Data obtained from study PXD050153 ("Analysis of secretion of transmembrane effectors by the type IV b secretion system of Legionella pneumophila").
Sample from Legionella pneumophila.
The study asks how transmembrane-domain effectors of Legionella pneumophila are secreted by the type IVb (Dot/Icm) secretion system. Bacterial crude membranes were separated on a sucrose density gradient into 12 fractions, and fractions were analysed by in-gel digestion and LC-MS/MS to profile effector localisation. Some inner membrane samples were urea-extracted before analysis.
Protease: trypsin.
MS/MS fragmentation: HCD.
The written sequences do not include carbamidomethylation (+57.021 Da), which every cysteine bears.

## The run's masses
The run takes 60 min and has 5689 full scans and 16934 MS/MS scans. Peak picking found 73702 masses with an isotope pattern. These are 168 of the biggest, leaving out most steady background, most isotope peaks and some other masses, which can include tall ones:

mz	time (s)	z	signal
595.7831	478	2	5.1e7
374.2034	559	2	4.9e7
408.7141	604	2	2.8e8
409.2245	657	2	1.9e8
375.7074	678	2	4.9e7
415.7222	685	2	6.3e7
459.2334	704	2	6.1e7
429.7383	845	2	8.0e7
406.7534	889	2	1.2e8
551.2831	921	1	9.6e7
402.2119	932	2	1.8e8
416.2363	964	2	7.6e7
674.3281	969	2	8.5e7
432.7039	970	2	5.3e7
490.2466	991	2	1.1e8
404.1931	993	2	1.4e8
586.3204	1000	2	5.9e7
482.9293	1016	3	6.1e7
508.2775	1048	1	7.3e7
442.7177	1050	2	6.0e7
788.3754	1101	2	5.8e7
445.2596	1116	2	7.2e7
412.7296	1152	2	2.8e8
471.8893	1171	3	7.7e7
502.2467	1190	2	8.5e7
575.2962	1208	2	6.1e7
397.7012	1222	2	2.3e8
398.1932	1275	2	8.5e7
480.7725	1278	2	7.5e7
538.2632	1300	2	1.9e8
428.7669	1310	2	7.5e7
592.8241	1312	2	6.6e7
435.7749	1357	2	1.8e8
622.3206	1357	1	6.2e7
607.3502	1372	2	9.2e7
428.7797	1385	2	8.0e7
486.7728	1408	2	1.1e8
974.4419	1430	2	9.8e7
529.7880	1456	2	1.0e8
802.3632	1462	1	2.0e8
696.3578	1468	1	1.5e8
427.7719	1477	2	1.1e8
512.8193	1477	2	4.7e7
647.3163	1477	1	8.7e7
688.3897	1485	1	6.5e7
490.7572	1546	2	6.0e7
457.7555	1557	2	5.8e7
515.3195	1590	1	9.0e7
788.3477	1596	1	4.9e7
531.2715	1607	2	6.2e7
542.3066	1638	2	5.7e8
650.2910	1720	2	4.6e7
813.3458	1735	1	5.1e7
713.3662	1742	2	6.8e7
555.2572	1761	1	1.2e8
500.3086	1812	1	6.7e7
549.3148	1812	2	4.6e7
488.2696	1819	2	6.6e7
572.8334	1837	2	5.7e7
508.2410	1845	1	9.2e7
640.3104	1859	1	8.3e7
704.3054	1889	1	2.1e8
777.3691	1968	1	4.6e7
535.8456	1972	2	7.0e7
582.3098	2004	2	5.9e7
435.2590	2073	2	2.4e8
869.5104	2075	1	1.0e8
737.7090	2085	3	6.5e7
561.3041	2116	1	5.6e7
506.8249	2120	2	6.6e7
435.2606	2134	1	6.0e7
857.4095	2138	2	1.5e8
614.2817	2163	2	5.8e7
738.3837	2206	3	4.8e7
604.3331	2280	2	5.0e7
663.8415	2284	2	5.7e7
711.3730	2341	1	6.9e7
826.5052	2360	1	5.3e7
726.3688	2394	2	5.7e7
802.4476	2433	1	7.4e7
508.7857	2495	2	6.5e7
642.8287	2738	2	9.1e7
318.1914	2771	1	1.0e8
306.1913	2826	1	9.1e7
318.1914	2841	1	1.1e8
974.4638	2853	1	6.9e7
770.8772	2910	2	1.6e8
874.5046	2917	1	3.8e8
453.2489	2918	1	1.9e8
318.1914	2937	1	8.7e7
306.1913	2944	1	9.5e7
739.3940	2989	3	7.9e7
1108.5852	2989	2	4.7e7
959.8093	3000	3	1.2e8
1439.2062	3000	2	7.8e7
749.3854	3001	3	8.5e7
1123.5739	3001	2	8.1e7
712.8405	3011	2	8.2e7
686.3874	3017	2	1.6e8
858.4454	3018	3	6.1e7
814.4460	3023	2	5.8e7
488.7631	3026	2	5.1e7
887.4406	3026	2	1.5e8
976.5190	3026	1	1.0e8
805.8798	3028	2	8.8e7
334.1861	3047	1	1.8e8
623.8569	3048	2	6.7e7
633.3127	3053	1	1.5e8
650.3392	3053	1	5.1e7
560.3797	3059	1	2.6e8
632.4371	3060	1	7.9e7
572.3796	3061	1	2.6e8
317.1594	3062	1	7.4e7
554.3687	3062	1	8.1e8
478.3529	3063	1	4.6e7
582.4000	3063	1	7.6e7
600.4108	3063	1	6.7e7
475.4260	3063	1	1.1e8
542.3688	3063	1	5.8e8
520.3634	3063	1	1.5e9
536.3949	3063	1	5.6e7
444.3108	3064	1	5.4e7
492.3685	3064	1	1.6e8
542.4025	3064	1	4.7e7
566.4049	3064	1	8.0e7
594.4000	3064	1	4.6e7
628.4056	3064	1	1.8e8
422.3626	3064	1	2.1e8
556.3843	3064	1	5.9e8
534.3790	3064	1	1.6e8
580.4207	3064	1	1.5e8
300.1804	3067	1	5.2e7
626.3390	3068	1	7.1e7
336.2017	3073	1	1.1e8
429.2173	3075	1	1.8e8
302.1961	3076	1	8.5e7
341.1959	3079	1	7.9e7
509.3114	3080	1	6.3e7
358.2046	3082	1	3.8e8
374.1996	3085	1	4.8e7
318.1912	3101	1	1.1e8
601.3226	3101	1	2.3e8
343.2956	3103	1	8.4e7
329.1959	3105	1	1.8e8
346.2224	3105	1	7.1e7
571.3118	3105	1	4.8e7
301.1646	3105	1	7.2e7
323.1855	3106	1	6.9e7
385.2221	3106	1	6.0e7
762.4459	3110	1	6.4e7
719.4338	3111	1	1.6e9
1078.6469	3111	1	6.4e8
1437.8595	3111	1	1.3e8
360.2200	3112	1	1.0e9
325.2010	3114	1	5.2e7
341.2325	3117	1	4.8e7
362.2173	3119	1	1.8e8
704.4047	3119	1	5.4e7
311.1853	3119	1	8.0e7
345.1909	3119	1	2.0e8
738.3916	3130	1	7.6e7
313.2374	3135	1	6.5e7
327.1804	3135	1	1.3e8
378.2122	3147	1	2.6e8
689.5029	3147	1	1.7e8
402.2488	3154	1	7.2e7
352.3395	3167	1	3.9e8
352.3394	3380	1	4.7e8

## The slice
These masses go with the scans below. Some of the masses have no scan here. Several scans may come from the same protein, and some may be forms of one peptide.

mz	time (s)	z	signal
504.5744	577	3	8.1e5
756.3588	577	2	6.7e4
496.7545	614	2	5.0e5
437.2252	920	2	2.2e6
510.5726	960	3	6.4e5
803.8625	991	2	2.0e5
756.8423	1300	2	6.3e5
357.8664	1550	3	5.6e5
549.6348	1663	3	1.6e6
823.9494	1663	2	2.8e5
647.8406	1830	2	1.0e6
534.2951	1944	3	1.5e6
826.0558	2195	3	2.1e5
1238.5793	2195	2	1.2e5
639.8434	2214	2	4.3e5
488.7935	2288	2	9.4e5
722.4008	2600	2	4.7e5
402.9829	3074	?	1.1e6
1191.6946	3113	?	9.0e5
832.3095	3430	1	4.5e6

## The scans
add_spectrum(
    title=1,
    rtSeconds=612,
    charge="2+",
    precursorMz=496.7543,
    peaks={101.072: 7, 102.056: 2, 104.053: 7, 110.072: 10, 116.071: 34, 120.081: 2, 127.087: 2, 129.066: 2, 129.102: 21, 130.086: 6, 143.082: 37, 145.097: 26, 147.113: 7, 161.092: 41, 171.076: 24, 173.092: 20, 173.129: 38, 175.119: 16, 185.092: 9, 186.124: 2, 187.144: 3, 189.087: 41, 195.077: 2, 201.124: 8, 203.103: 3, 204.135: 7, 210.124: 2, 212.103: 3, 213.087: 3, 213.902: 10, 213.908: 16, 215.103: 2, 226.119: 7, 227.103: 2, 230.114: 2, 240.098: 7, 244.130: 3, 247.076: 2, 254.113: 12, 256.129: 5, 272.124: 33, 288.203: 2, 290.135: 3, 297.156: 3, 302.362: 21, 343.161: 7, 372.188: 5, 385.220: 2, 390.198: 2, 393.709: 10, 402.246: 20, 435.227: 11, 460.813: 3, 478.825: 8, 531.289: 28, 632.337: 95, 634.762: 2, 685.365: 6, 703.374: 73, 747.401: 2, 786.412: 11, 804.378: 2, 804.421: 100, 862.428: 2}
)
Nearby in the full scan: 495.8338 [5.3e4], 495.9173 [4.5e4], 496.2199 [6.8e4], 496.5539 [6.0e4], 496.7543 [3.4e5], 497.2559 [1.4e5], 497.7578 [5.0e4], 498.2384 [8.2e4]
Likeliest peptide: STTATENLR
Certainty: 0.99
Protein: Ankyrin repeat-containing protein (legA12, Q5ZY89)
Labelled peaks: 102.06 Imm-E | 145.10 TA-CO internal | 161.09 a(2) | 171.08 b(2)-H2O | 173.09 TA internal | 175.12 y(1) | 185.09 TT-H2O internal | 189.09 b(2) | 203.10 TT internal | 272.12 b(3)-H2O | 288.20 y(2) | 290.14 b(3) | 343.16 b(4)-H2O | 385.22 y(3)-NH3 | 393.71 y(7)-H2O²⁺ | 402.25 y(3) | 531.29 y(4) | 632.34 y(5) | 685.37 y(6)-H2O | 703.37 y(6) | 786.41 y(7)-H2O | 804.42 y(7)

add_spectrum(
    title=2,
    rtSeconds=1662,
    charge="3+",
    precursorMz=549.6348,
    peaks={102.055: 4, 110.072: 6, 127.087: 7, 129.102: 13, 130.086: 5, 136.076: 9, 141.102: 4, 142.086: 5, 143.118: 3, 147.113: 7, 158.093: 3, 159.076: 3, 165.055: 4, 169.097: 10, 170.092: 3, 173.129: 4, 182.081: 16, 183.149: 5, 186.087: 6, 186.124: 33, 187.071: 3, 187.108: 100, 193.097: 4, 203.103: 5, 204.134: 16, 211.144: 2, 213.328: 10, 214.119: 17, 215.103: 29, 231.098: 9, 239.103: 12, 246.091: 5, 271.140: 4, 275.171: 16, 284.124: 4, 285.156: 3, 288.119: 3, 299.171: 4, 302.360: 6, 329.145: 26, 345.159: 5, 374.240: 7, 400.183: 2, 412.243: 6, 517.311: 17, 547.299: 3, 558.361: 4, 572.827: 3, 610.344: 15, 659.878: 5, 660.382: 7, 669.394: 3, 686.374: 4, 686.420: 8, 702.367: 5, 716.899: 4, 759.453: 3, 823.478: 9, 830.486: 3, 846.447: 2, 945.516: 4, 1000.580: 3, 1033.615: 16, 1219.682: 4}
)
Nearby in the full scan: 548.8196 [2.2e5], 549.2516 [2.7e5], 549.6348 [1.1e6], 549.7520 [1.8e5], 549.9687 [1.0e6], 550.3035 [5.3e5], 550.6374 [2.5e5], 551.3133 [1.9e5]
Likeliest peptide: DVNVGEPLHQAIVAGK
Certainty: 0.99
Protein: Ankyrin repeat-containing protein (legA12, Q5ZY89)
Labelled peaks: 102.06 Imm-E | 110.07 Imm-H | 129.10 y(1)-H2O | 130.09 y(1)-NH3 | 147.11 y(1) | 159.08 GE-CO internal | 183.15 PL-CO internal | 186.12 y(2)-H2O | 187.07 GE internal | 187.11 a(2) | 204.13 y(2) | 211.14 PL internal | 214.12 VN internal | 215.10 b(2) | 271.14 NVG internal | 275.17 y(3) | 284.12 GEP internal | 329.15 b(3) | 374.24 y(4) | 400.18 NVGE internal | 412.24 y(8)²⁺ | 517.31 y(10)²⁺ | 547.30 PLHQA internal | 558.36 y(6) | 572.83 y(11)-H2O²⁺ | 610.34 y(12)²⁺ | 659.88 y(13)²⁺ | 660.38 PLHQAI internal | 669.39 y(7)-NH3 | 686.42 y(7) | 716.90 y(14)²⁺ | 823.48 y(8) | 1033.62 y(10) | 1219.68 y(12)

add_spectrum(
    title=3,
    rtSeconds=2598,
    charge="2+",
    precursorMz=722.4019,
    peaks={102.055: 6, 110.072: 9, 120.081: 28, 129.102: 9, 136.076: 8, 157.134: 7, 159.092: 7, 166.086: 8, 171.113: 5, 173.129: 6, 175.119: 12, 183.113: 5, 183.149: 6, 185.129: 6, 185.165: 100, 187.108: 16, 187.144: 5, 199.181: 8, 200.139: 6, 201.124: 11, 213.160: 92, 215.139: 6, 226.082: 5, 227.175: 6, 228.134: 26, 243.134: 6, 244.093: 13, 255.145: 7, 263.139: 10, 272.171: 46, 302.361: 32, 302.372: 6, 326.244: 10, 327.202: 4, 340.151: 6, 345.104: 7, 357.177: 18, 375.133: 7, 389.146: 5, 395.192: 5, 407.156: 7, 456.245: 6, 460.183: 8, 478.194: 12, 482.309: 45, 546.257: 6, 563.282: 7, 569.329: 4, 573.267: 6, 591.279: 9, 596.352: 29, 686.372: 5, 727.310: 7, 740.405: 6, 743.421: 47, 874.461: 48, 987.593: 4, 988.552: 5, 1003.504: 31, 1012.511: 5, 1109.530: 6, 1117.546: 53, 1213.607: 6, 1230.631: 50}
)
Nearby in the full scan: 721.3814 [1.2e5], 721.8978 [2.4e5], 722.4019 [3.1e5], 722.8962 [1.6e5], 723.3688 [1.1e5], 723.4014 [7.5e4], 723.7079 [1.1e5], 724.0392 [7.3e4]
Likeliest peptide: IVLNEMFNPIPR isolated at M+1
Certainty: 0.90
Protein: Ankyrin repeat-containing protein (legA12, Q5ZY89)
Labelled peaks: 102.06 Imm-E | 120.08 Imm-F | 175.12 y(1) | 185.17 a(2) | 200.14 LN-CO internal | 213.16 b(2) | 226.08 NE-H2O internal | 228.13 LN internal | 244.09 NE internal | 255.15 y(2)-NH3 | 272.17 y(2) | 326.24 b(3) | 327.20 VLN internal | 357.18 LNE internal | 375.13 NEM internal | 456.25 VLNE internal | 482.31 y(4) | 569.33 b(5) | 596.35 y(5) | 743.42 y(6) | 874.46 y(7) | 1003.50 y(8) | 1117.55 y(9) | 1213.61 y(10)-NH3 | 1230.63 y(10)

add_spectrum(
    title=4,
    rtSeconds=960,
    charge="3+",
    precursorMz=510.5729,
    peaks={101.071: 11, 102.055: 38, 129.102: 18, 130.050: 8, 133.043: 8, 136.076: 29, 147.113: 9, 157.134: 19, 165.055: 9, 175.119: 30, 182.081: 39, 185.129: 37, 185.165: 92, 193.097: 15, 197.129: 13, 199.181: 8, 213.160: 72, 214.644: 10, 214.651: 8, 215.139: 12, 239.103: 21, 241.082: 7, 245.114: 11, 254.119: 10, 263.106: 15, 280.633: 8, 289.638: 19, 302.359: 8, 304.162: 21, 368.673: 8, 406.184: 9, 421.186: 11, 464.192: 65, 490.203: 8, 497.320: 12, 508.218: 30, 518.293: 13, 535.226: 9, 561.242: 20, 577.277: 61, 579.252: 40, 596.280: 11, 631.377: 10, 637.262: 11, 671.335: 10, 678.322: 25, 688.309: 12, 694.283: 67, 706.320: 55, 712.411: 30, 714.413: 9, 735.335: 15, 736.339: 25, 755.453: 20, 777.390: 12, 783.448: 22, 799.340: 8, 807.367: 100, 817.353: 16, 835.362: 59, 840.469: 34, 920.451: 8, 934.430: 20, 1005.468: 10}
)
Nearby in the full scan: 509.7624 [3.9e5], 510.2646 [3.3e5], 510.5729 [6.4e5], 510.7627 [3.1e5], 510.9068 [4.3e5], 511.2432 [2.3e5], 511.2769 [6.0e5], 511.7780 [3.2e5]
Likeliest peptide: QTGHTAVEELCER
Certainty: 0.99
Protein: Ankyrin repeat-containing protein (legA12, Q5ZY89)
Labelled peaks: 101.07 a(1) | 102.06 Imm-E | 133.04 Imm-C(cam) | 175.12 y(1) | 254.12 b(5)-H2O²⁺ | 289.64 b(6)-H2O²⁺ | 304.16 y(2) | 406.18 b(4)-H2O | 464.19 y(3) | 508.22 b(5)-NH3 | 577.28 y(4) | 579.25 b(6)-NH3 | 596.28 b(6) | 678.32 b(7)-NH3 | 688.31 y(5)-H2O | 706.32 y(5) | 807.37 b(8)-NH3 | 817.35 y(6)-H2O | 835.36 y(6) | 934.43 y(7) | 1005.47 y(8)

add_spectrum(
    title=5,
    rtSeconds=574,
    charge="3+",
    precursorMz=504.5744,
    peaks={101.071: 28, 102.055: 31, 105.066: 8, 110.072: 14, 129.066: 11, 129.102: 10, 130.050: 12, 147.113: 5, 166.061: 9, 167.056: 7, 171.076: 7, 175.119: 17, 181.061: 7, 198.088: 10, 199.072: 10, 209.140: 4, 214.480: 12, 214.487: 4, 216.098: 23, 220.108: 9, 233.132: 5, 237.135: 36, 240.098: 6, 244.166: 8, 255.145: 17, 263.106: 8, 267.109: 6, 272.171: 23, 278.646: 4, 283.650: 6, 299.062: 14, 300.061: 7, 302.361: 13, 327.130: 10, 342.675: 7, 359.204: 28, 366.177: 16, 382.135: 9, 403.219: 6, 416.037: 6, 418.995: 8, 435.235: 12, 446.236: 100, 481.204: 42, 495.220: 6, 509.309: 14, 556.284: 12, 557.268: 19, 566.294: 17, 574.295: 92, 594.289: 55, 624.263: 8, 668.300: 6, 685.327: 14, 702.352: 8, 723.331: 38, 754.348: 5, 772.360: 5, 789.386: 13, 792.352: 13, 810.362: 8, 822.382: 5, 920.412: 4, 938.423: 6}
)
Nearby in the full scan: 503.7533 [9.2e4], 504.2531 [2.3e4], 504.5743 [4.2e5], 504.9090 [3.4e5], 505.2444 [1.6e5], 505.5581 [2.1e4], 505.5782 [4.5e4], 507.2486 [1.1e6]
Likeliest peptide: VHEDIESQQSSPR
Certainty: 0.99
Protein: Ankyrin repeat-containing protein (legA12, Q5ZY89)
Labelled peaks: 101.07 Imm-Q | 102.06 Imm-E | 110.07 Imm-H | 175.12 y(1) | 198.09 SQ-H2O internal | 209.14 a(2) | 216.10 SQ internal | 237.14 b(2) | 255.15 y(2)-NH3 | 267.11 HE internal | 272.17 y(2) | 278.65 y(5)-H2O²⁺ | 342.68 y(6)-H2O²⁺ | 359.20 y(3) | 366.18 b(3) | 382.14 HED internal | 446.24 y(4) | 481.20 b(4) | 495.22 HEDI internal | 556.28 y(5)-H2O | 557.27 y(5)-NH3 | 566.29 a(5) | 574.30 y(5) | 594.29 b(5) | 685.33 y(6)-NH3 | 702.35 y(6) | 723.33 b(6) | 772.36 y(7)-NH3 | 789.39 y(7) | 792.35 b(7)-H2O | 810.36 b(7) | 920.41 b(8)-H2O | 938.42 b(8)

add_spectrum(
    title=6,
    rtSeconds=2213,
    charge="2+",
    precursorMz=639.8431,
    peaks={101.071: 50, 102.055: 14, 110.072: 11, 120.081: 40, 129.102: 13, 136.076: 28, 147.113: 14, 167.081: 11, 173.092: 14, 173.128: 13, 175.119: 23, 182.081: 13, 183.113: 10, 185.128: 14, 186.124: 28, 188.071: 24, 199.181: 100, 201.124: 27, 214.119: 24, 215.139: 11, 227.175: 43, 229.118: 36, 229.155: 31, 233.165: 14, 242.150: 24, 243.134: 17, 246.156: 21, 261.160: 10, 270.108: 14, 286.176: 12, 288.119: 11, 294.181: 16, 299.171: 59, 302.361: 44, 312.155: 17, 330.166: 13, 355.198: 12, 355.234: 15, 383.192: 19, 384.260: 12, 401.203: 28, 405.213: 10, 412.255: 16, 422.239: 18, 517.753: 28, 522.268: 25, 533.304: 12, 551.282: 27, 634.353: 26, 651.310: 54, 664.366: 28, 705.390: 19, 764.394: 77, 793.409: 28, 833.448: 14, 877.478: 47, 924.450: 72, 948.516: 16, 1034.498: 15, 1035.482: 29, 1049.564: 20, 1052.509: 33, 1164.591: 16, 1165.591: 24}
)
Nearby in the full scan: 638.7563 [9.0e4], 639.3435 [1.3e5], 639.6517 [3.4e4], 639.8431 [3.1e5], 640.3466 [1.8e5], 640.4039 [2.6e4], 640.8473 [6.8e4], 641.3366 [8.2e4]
Likeliest peptide: ILQMELEQFK
Certainty: 0.99
Protein: Ankyrin repeat-containing protein (legA12, Q5ZY89)
Labelled peaks: 101.07 Imm-Q | 102.06 Imm-E | 120.08 Imm-F | 129.10 y(1)-H2O | 147.11 y(1) | 199.18 a(2) | 227.18 b(2) | 294.18 y(2) | 355.23 b(3) | 405.21 y(3)-NH3 | 422.24 y(3) | 517.75 y(8)-H2O²⁺ | 551.28 y(4) | 664.37 y(5) | 793.41 y(6) | 924.45 y(7) | 1034.50 y(8)-H2O | 1035.48 y(8)-NH3 | 1052.51 y(8) | 1165.59 y(9)

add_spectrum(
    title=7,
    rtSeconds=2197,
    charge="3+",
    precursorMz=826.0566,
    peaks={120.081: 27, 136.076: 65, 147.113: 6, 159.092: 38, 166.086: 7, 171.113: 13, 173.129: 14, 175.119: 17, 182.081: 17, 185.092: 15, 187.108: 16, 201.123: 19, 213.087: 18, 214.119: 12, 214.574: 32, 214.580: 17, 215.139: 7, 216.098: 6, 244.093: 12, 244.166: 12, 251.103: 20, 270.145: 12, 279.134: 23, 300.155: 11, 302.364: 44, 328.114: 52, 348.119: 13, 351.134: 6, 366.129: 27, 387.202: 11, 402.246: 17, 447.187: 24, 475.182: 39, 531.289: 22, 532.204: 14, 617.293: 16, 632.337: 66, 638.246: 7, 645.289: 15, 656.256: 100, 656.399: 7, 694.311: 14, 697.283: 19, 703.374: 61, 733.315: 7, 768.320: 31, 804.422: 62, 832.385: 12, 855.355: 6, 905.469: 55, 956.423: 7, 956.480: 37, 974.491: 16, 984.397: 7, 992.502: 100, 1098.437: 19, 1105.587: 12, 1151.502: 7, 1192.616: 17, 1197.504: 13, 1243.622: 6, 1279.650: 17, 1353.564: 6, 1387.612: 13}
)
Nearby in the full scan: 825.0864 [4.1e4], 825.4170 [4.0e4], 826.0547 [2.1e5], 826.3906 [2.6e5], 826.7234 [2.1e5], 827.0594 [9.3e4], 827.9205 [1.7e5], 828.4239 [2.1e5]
Against scan 1, this peptide measures about 1483.65 Da heavier. Recurring here: that scan's y(1), y(3), y(4), y(5), y(6) and y(7).
Likeliest peptide: YSDPSFASENVSSLSTTATENLR
Certainty: 0.99
Protein: Ankyrin repeat-containing protein (legA12, Q5ZY89)
Labelled peaks: 120.08 Imm-F | 136.08 Imm-Y | 173.13 SL-CO internal | 175.12 y(1) | 185.09 PS internal | 187.11 VS internal | 201.12 SL internal | 213.09 DP internal | 214.12 NV internal | 216.10 EN-CO internal | 244.09 EN internal | 251.10 b(2) | 348.12 b(3)-H2O | 366.13 b(3) | 402.25 y(3) | 447.19 DPSF internal | 531.29 y(4) | 532.20 b(5)-H2O | 632.34 y(5) | 697.28 b(6) | 703.37 y(6) | 768.32 b(7) | 804.42 y(7) | 855.36 b(8) | 905.47 y(8) | 974.49 y(9)-H2O | 984.40 b(9) | 992.50 y(9) | 1098.44 b(10) | 1105.59 y(10) | 1192.62 y(11) | 1197.50 b(11) | 1279.65 y(12) | 1353.56 b(13)-H2O

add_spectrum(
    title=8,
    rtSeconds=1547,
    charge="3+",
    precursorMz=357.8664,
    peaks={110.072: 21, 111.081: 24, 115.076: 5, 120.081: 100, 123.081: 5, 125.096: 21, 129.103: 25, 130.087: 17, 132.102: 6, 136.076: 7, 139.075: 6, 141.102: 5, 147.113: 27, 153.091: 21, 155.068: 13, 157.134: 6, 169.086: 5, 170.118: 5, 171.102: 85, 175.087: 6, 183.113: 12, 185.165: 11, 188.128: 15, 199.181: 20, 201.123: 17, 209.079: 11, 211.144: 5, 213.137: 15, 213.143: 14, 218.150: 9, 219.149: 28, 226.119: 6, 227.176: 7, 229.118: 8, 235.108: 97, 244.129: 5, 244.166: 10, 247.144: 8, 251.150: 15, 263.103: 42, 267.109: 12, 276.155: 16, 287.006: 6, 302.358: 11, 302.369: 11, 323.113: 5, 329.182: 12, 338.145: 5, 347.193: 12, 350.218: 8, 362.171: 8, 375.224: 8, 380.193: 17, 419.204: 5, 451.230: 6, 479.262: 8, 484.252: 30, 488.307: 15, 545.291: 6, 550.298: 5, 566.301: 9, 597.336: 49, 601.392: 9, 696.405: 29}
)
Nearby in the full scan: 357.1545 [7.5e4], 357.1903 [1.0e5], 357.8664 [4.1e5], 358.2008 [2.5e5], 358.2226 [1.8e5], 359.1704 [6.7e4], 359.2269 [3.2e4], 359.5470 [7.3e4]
Likeliest peptide: IDFVLHEAK
Certainty: 0.99
Protein: Ankyrin repeat-containing protein (legA12, Q5ZY89)
Labelled peaks: 110.07 Imm-H | 120.08 Imm-F | 129.10 y(1)-H2O | 130.09 y(1)-NH3 | 147.11 y(1) | 201.12 a(2) | 218.15 y(2) | 229.12 b(2) | 329.18 y(3)-H2O | 338.15 HEA internal | 347.19 y(3) | 350.22 VLH internal | 362.17 DFV internal | 380.19 LHE internal | 451.23 LHEA internal | 479.26 VLHE internal | 484.25 y(4) | 597.34 y(5) | 696.41 y(6)

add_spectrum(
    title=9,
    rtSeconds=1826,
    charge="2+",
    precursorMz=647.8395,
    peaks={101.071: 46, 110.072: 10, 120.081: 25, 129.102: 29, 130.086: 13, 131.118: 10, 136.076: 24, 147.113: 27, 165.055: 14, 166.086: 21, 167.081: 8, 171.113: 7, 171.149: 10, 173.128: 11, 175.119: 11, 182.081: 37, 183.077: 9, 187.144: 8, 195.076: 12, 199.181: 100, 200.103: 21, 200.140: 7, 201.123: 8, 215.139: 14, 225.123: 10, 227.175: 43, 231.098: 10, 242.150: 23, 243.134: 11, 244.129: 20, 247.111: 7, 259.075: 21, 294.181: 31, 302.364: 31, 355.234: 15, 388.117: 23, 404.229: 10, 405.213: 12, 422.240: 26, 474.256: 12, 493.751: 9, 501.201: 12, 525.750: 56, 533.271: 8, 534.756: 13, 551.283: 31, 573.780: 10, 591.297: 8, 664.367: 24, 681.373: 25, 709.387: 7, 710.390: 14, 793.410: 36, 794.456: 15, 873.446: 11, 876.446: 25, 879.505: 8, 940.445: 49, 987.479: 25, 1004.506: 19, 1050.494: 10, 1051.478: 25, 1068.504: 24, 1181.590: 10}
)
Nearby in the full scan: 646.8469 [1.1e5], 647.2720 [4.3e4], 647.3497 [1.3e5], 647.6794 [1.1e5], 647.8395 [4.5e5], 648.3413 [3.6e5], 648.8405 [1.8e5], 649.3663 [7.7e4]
Relative to scan 6, this peptide measures about 15.99 Da heavier. Recurring here: scan 6's b(2), b(3), y(1), y(2), y(3), y(4), y(5) and y(6). Moved by the same mass: scan 6's y(7) to 940.45, y(8) to 1068.50, y(9) to 1181.59.
Likeliest peptide: ILQM[Oxidation]ELEQFK
Certainty: 0.99
Protein: Ankyrin repeat-containing protein (legA12, Q5ZY89)
Labelled peaks: 101.07 Imm-Q | 120.08 Imm-F | 129.10 y(1)-H2O | 130.09 y(1)-NH3 | 147.11 y(1) | 199.18 a(2) | 215.14 EL-CO internal | 225.12 EL-H2O internal | 227.18 b(2) | 242.15 LQ internal | 243.13 EL internal | 294.18 y(2) | 355.23 b(3) | 404.23 y(3)-H2O | 405.21 y(3)-NH3 | 422.24 y(3) | 525.75 y(8)-H2O²⁺ | 533.27 y(4)-H2O | 534.76 y(8)²⁺ | 551.28 y(4) | 591.30 y(9)²⁺ | 664.37 y(5) | 793.41 y(6) | 873.45 b(7) | 876.45 y(7)-CH4SO | 940.45 y(7) | 1004.51 y(8)-CH4SO | 1050.49 y(8)-H2O | 1051.48 y(8)-NH3 | 1068.50 y(8) | 1181.59 y(9)

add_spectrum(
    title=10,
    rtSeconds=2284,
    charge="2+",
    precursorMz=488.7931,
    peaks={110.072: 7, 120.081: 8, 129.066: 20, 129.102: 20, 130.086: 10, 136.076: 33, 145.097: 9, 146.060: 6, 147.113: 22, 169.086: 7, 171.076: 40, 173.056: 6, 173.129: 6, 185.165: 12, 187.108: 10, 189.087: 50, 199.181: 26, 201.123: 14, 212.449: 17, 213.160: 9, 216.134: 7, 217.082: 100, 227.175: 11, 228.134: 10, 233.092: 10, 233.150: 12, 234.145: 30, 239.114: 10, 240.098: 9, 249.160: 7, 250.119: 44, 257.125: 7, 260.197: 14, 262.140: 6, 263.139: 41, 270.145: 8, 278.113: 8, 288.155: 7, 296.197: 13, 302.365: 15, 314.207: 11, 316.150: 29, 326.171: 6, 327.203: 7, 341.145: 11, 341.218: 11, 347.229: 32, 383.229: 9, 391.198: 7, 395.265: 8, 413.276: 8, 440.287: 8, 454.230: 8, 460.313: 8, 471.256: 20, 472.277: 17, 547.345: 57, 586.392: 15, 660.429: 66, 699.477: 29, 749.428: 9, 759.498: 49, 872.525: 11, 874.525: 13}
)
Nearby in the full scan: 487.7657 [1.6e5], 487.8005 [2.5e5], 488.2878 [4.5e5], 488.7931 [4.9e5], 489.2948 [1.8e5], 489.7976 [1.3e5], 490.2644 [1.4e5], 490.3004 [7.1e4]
Likeliest peptide: TDVLSILSK isolated at M+1
Certainty: 0.99
Protein: Ankyrin repeat-containing protein (legA12, Q5ZY89)
Labelled peaks: 129.10 y(1)-H2O | 130.09 y(1)-NH3 | 147.11 y(1) | 173.13 LS-CO internal | 185.17 VL-CO internal | 189.09 a(2) | 199.18 IL-CO internal | 201.12 LS internal | 213.16 VL internal | 216.13 y(2)-H2O | 217.08 b(2) | 227.18 IL internal | 234.15 y(2) | 288.16 a(3) | 296.20 LSI-H2O internal | 314.21 LSI internal | 316.15 b(3) | 347.23 y(3) | 413.28 VLSI internal | 460.31 y(4) | 547.35 y(5) | 660.43 y(6) | 759.50 y(7) | 874.53 y(8)

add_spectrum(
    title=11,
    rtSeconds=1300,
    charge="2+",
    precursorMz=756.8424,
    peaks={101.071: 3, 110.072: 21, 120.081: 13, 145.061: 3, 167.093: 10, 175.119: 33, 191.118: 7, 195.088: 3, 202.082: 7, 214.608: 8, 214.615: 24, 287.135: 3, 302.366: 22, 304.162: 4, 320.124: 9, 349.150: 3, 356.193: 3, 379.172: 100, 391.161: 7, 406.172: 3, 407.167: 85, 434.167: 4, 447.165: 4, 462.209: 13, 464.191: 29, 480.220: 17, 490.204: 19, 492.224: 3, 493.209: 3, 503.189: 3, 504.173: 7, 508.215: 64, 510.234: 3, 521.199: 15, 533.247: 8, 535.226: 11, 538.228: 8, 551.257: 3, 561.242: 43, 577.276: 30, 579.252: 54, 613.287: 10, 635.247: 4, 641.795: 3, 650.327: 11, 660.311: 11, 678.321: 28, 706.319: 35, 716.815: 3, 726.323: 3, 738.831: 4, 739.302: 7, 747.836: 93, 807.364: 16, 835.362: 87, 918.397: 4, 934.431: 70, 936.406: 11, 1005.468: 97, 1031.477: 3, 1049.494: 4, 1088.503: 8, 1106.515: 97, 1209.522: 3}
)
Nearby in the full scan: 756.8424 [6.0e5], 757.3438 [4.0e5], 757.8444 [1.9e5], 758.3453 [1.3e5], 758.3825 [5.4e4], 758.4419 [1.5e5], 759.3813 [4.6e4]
Against scan 4, the neutral mass is about 17.03 Da lighter. Shared peaks include that scan's y(1), y(2), y(3), y(4), y(5), y(6), y(7) and y(8). Moved by the same mass: scan 4's b(6) to 579.25.
Likeliest peptide: [Gln->pyro-Glu]-QTGHTAVEELCER
Certainty: 0.99
Protein: Ankyrin repeat-containing protein (legA12, Q5ZY89)
Labelled peaks: 101.07 Imm-Q | 110.07 Imm-H | 167.09 GH-CO internal | 175.12 y(1) | 195.09 GH internal | 287.14 y(2)-NH3 | 304.16 y(2) | 379.17 a(4) | 407.17 b(4) | 447.17 y(3)-NH3 | 464.19 y(3) | 480.22 a(5) | 490.20 b(5)-H2O | 508.22 b(5) | 551.26 a(6) | 561.24 b(6)-H2O | 577.28 y(4) | 579.25 b(6) | 613.29 y(10)-H2O²⁺ | 641.80 y(11)-H2O²⁺ | 650.33 a(7) | 660.31 b(7)-H2O | 678.32 b(7) | 706.32 y(5) | 747.84 prec-H2O²⁺ | 807.36 b(8) | 835.36 y(6) | 918.40 b(9)-H2O | 934.43 y(7) | 936.41 b(9) | 1005.47 y(8) | 1031.48 b(10)-H2O | 1049.49 b(10) | 1088.50 y(9)-H2O | 1106.52 y(9) | 1209.52 b(11)

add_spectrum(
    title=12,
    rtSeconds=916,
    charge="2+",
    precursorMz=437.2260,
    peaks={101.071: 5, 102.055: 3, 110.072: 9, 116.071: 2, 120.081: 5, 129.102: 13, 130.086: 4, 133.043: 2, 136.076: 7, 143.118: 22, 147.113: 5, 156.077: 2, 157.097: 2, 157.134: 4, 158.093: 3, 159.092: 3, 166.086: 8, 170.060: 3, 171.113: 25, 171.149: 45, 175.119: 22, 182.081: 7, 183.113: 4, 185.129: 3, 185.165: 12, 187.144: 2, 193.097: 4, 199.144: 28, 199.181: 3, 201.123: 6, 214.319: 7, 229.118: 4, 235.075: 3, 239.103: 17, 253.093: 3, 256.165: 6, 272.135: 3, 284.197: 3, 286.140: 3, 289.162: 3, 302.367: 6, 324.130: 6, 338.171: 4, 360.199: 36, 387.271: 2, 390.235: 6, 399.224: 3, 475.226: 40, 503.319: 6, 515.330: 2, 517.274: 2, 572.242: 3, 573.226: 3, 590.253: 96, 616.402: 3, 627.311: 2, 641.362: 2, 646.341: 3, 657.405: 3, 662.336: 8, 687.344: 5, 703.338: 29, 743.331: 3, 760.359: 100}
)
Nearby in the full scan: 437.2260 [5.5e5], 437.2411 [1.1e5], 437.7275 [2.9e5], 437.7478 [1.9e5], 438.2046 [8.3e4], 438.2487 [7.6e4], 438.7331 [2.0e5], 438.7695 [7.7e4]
Likeliest peptide: LGIDDANR
Certainty: 0.99
Protein: Ankyrin repeat-containing protein (legA12, Q5ZY89)
Labelled peaks: 143.12 a(2) | 158.09 y(1)-NH3 | 171.11 b(2) | 175.12 y(1) | 201.12 ID-CO internal | 229.12 ID internal | 272.14 y(2)-NH3 | 284.20 b(3) | 286.14 GID internal | 289.16 y(2) | 360.20 y(3) | 399.22 b(4) | 475.23 y(4) | 572.24 y(5)-H2O | 573.23 y(5)-NH3 | 590.25 y(5) | 703.34 y(6) | 743.33 y(7)-NH3 | 760.36 y(7)

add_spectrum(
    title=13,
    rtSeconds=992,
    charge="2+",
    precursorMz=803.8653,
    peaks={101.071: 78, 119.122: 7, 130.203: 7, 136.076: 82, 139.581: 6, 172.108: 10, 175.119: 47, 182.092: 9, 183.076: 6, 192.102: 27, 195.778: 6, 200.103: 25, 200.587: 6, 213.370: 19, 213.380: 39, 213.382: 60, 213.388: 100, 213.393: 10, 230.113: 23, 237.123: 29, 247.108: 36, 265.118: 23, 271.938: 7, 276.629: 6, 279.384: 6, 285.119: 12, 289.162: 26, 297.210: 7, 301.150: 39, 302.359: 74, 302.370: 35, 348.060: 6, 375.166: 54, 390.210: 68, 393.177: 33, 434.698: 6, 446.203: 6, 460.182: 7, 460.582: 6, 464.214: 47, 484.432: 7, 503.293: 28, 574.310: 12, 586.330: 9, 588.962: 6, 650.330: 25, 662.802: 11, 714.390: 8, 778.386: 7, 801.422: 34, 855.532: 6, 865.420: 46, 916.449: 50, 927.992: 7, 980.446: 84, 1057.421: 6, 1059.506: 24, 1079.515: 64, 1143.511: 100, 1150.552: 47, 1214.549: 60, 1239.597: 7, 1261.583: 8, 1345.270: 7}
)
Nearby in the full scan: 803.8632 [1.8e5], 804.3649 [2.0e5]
Likeliest peptide: YTQAYDSQM[Oxidation]ITNR
Certainty: 0.99
Protein: Ankyrin repeat-containing protein (legA12, Q5ZY89)
Labelled peaks: 101.07 Imm-Q | 136.08 Imm-Y | 172.11 QA-CO internal | 175.12 y(1) | 200.10 QA internal | 230.11 TQ internal | 237.12 a(2) | 247.11 b(2)-H2O | 265.12 b(2) | 289.16 y(2) | 301.15 TQA internal | 375.17 b(3)-H2O | 390.21 y(3) | 393.18 b(3) | 446.20 b(4)-H2O | 464.21 b(4) | 503.29 y(4) | 586.33 y(5)-CH4SO | 650.33 y(5) | 662.80 y(11)-H2O²⁺ | 714.39 y(6)-CH4SO | 778.39 y(6) | 801.42 y(7)-CH4SO | 865.42 y(7) | 916.45 y(8)-CH4SO | 980.45 y(8) | 1079.52 y(9)-CH4SO | 1143.51 y(9) | 1150.55 y(10)-CH4SO | 1214.55 y(10)

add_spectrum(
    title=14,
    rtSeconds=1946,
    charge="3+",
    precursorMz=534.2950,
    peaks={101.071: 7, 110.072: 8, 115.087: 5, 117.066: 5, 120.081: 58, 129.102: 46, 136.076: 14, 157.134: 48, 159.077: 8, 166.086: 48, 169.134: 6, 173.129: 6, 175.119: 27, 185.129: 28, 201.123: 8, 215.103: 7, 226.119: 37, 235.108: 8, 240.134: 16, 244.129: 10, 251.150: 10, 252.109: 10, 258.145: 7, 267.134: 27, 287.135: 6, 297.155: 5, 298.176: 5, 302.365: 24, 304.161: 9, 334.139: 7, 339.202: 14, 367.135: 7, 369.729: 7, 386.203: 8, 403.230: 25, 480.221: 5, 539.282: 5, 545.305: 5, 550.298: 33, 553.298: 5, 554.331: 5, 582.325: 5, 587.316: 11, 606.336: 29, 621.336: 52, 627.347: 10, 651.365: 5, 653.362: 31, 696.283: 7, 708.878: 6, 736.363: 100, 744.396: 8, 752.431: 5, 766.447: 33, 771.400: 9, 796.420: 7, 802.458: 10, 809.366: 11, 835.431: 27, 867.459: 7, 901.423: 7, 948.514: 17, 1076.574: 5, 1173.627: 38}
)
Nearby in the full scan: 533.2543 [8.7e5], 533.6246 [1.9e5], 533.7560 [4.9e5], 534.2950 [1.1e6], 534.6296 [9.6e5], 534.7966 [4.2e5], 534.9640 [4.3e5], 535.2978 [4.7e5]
Likeliest peptide: LADKPQLVDAFVER
Certainty: 0.99
Protein: Ankyrin repeat-containing protein (legA12, Q5ZY89)
Labelled peaks: 101.07 Imm-Q | 120.08 Imm-F | 157.13 a(2) | 175.12 y(1) | 185.13 b(2) | 215.10 VD internal | 226.12 PQ internal | 244.13 DK internal | 287.14 y(2)-NH3 | 304.16 y(2) | 334.14 DAF internal | 339.20 PQL internal | 386.20 y(3)-NH3 | 403.23 y(3) | 550.30 y(4) | 553.30 PQLVD internal | 587.32 y(10)²⁺ | 621.34 y(5) | 651.37 y(11)²⁺ | 653.36 b(6) | 708.88 y(12)²⁺ | 736.36 y(6) | 744.40 y(13)²⁺ | 766.45 b(7) | 835.43 y(7) | 948.51 y(8) | 1076.57 y(9) | 1173.63 y(10)

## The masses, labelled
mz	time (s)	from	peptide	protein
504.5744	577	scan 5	VHEDIESQQSSPR	legA12
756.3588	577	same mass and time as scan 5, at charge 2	VHEDIESQQSSPR	legA12
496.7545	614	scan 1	STTATENLR	legA12
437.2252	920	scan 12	LGIDDANR	legA12
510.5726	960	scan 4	QTGHTAVEELCER	legA12
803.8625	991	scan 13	YTQAYDSQM[Oxidation]ITNR	legA12
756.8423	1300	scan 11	[Gln->pyro-Glu]-QTGHTAVEELCER	legA12
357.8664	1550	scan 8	IDFVLHEAK	legA12
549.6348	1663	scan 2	DVNVGEPLHQAIVAGK	legA12
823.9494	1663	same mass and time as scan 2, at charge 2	DVNVGEPLHQAIVAGK	legA12
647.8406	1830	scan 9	ILQM[Oxidation]ELEQFK	legA12
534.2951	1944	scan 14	LADKPQLVDAFVER	legA12
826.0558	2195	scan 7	YSDPSFASENVSSLSTTATENLR	legA12
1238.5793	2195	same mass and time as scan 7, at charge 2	YSDPSFASENVSSLSTTATENLR	legA12
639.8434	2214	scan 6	ILQMELEQFK	legA12
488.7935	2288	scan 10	TDVLSILSK isolated at M+1	legA12
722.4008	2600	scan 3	IVLNEMFNPIPR isolated at M+1	legA12
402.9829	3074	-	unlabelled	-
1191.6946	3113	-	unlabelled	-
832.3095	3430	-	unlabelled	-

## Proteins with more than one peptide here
- Scans 1, 2, 3, 4, 5, 6, 7, 8, 9, 10, 11, 12, 13 and 14: 12 peptides of Ankyrin repeat-containing protein (legA12, Q5ZY89). These scans cover residues 10-19, 60-67, 73-97, 120-128, 267-279, 328-341, 385-407, 423-435 and 467-491 of its 495 residues.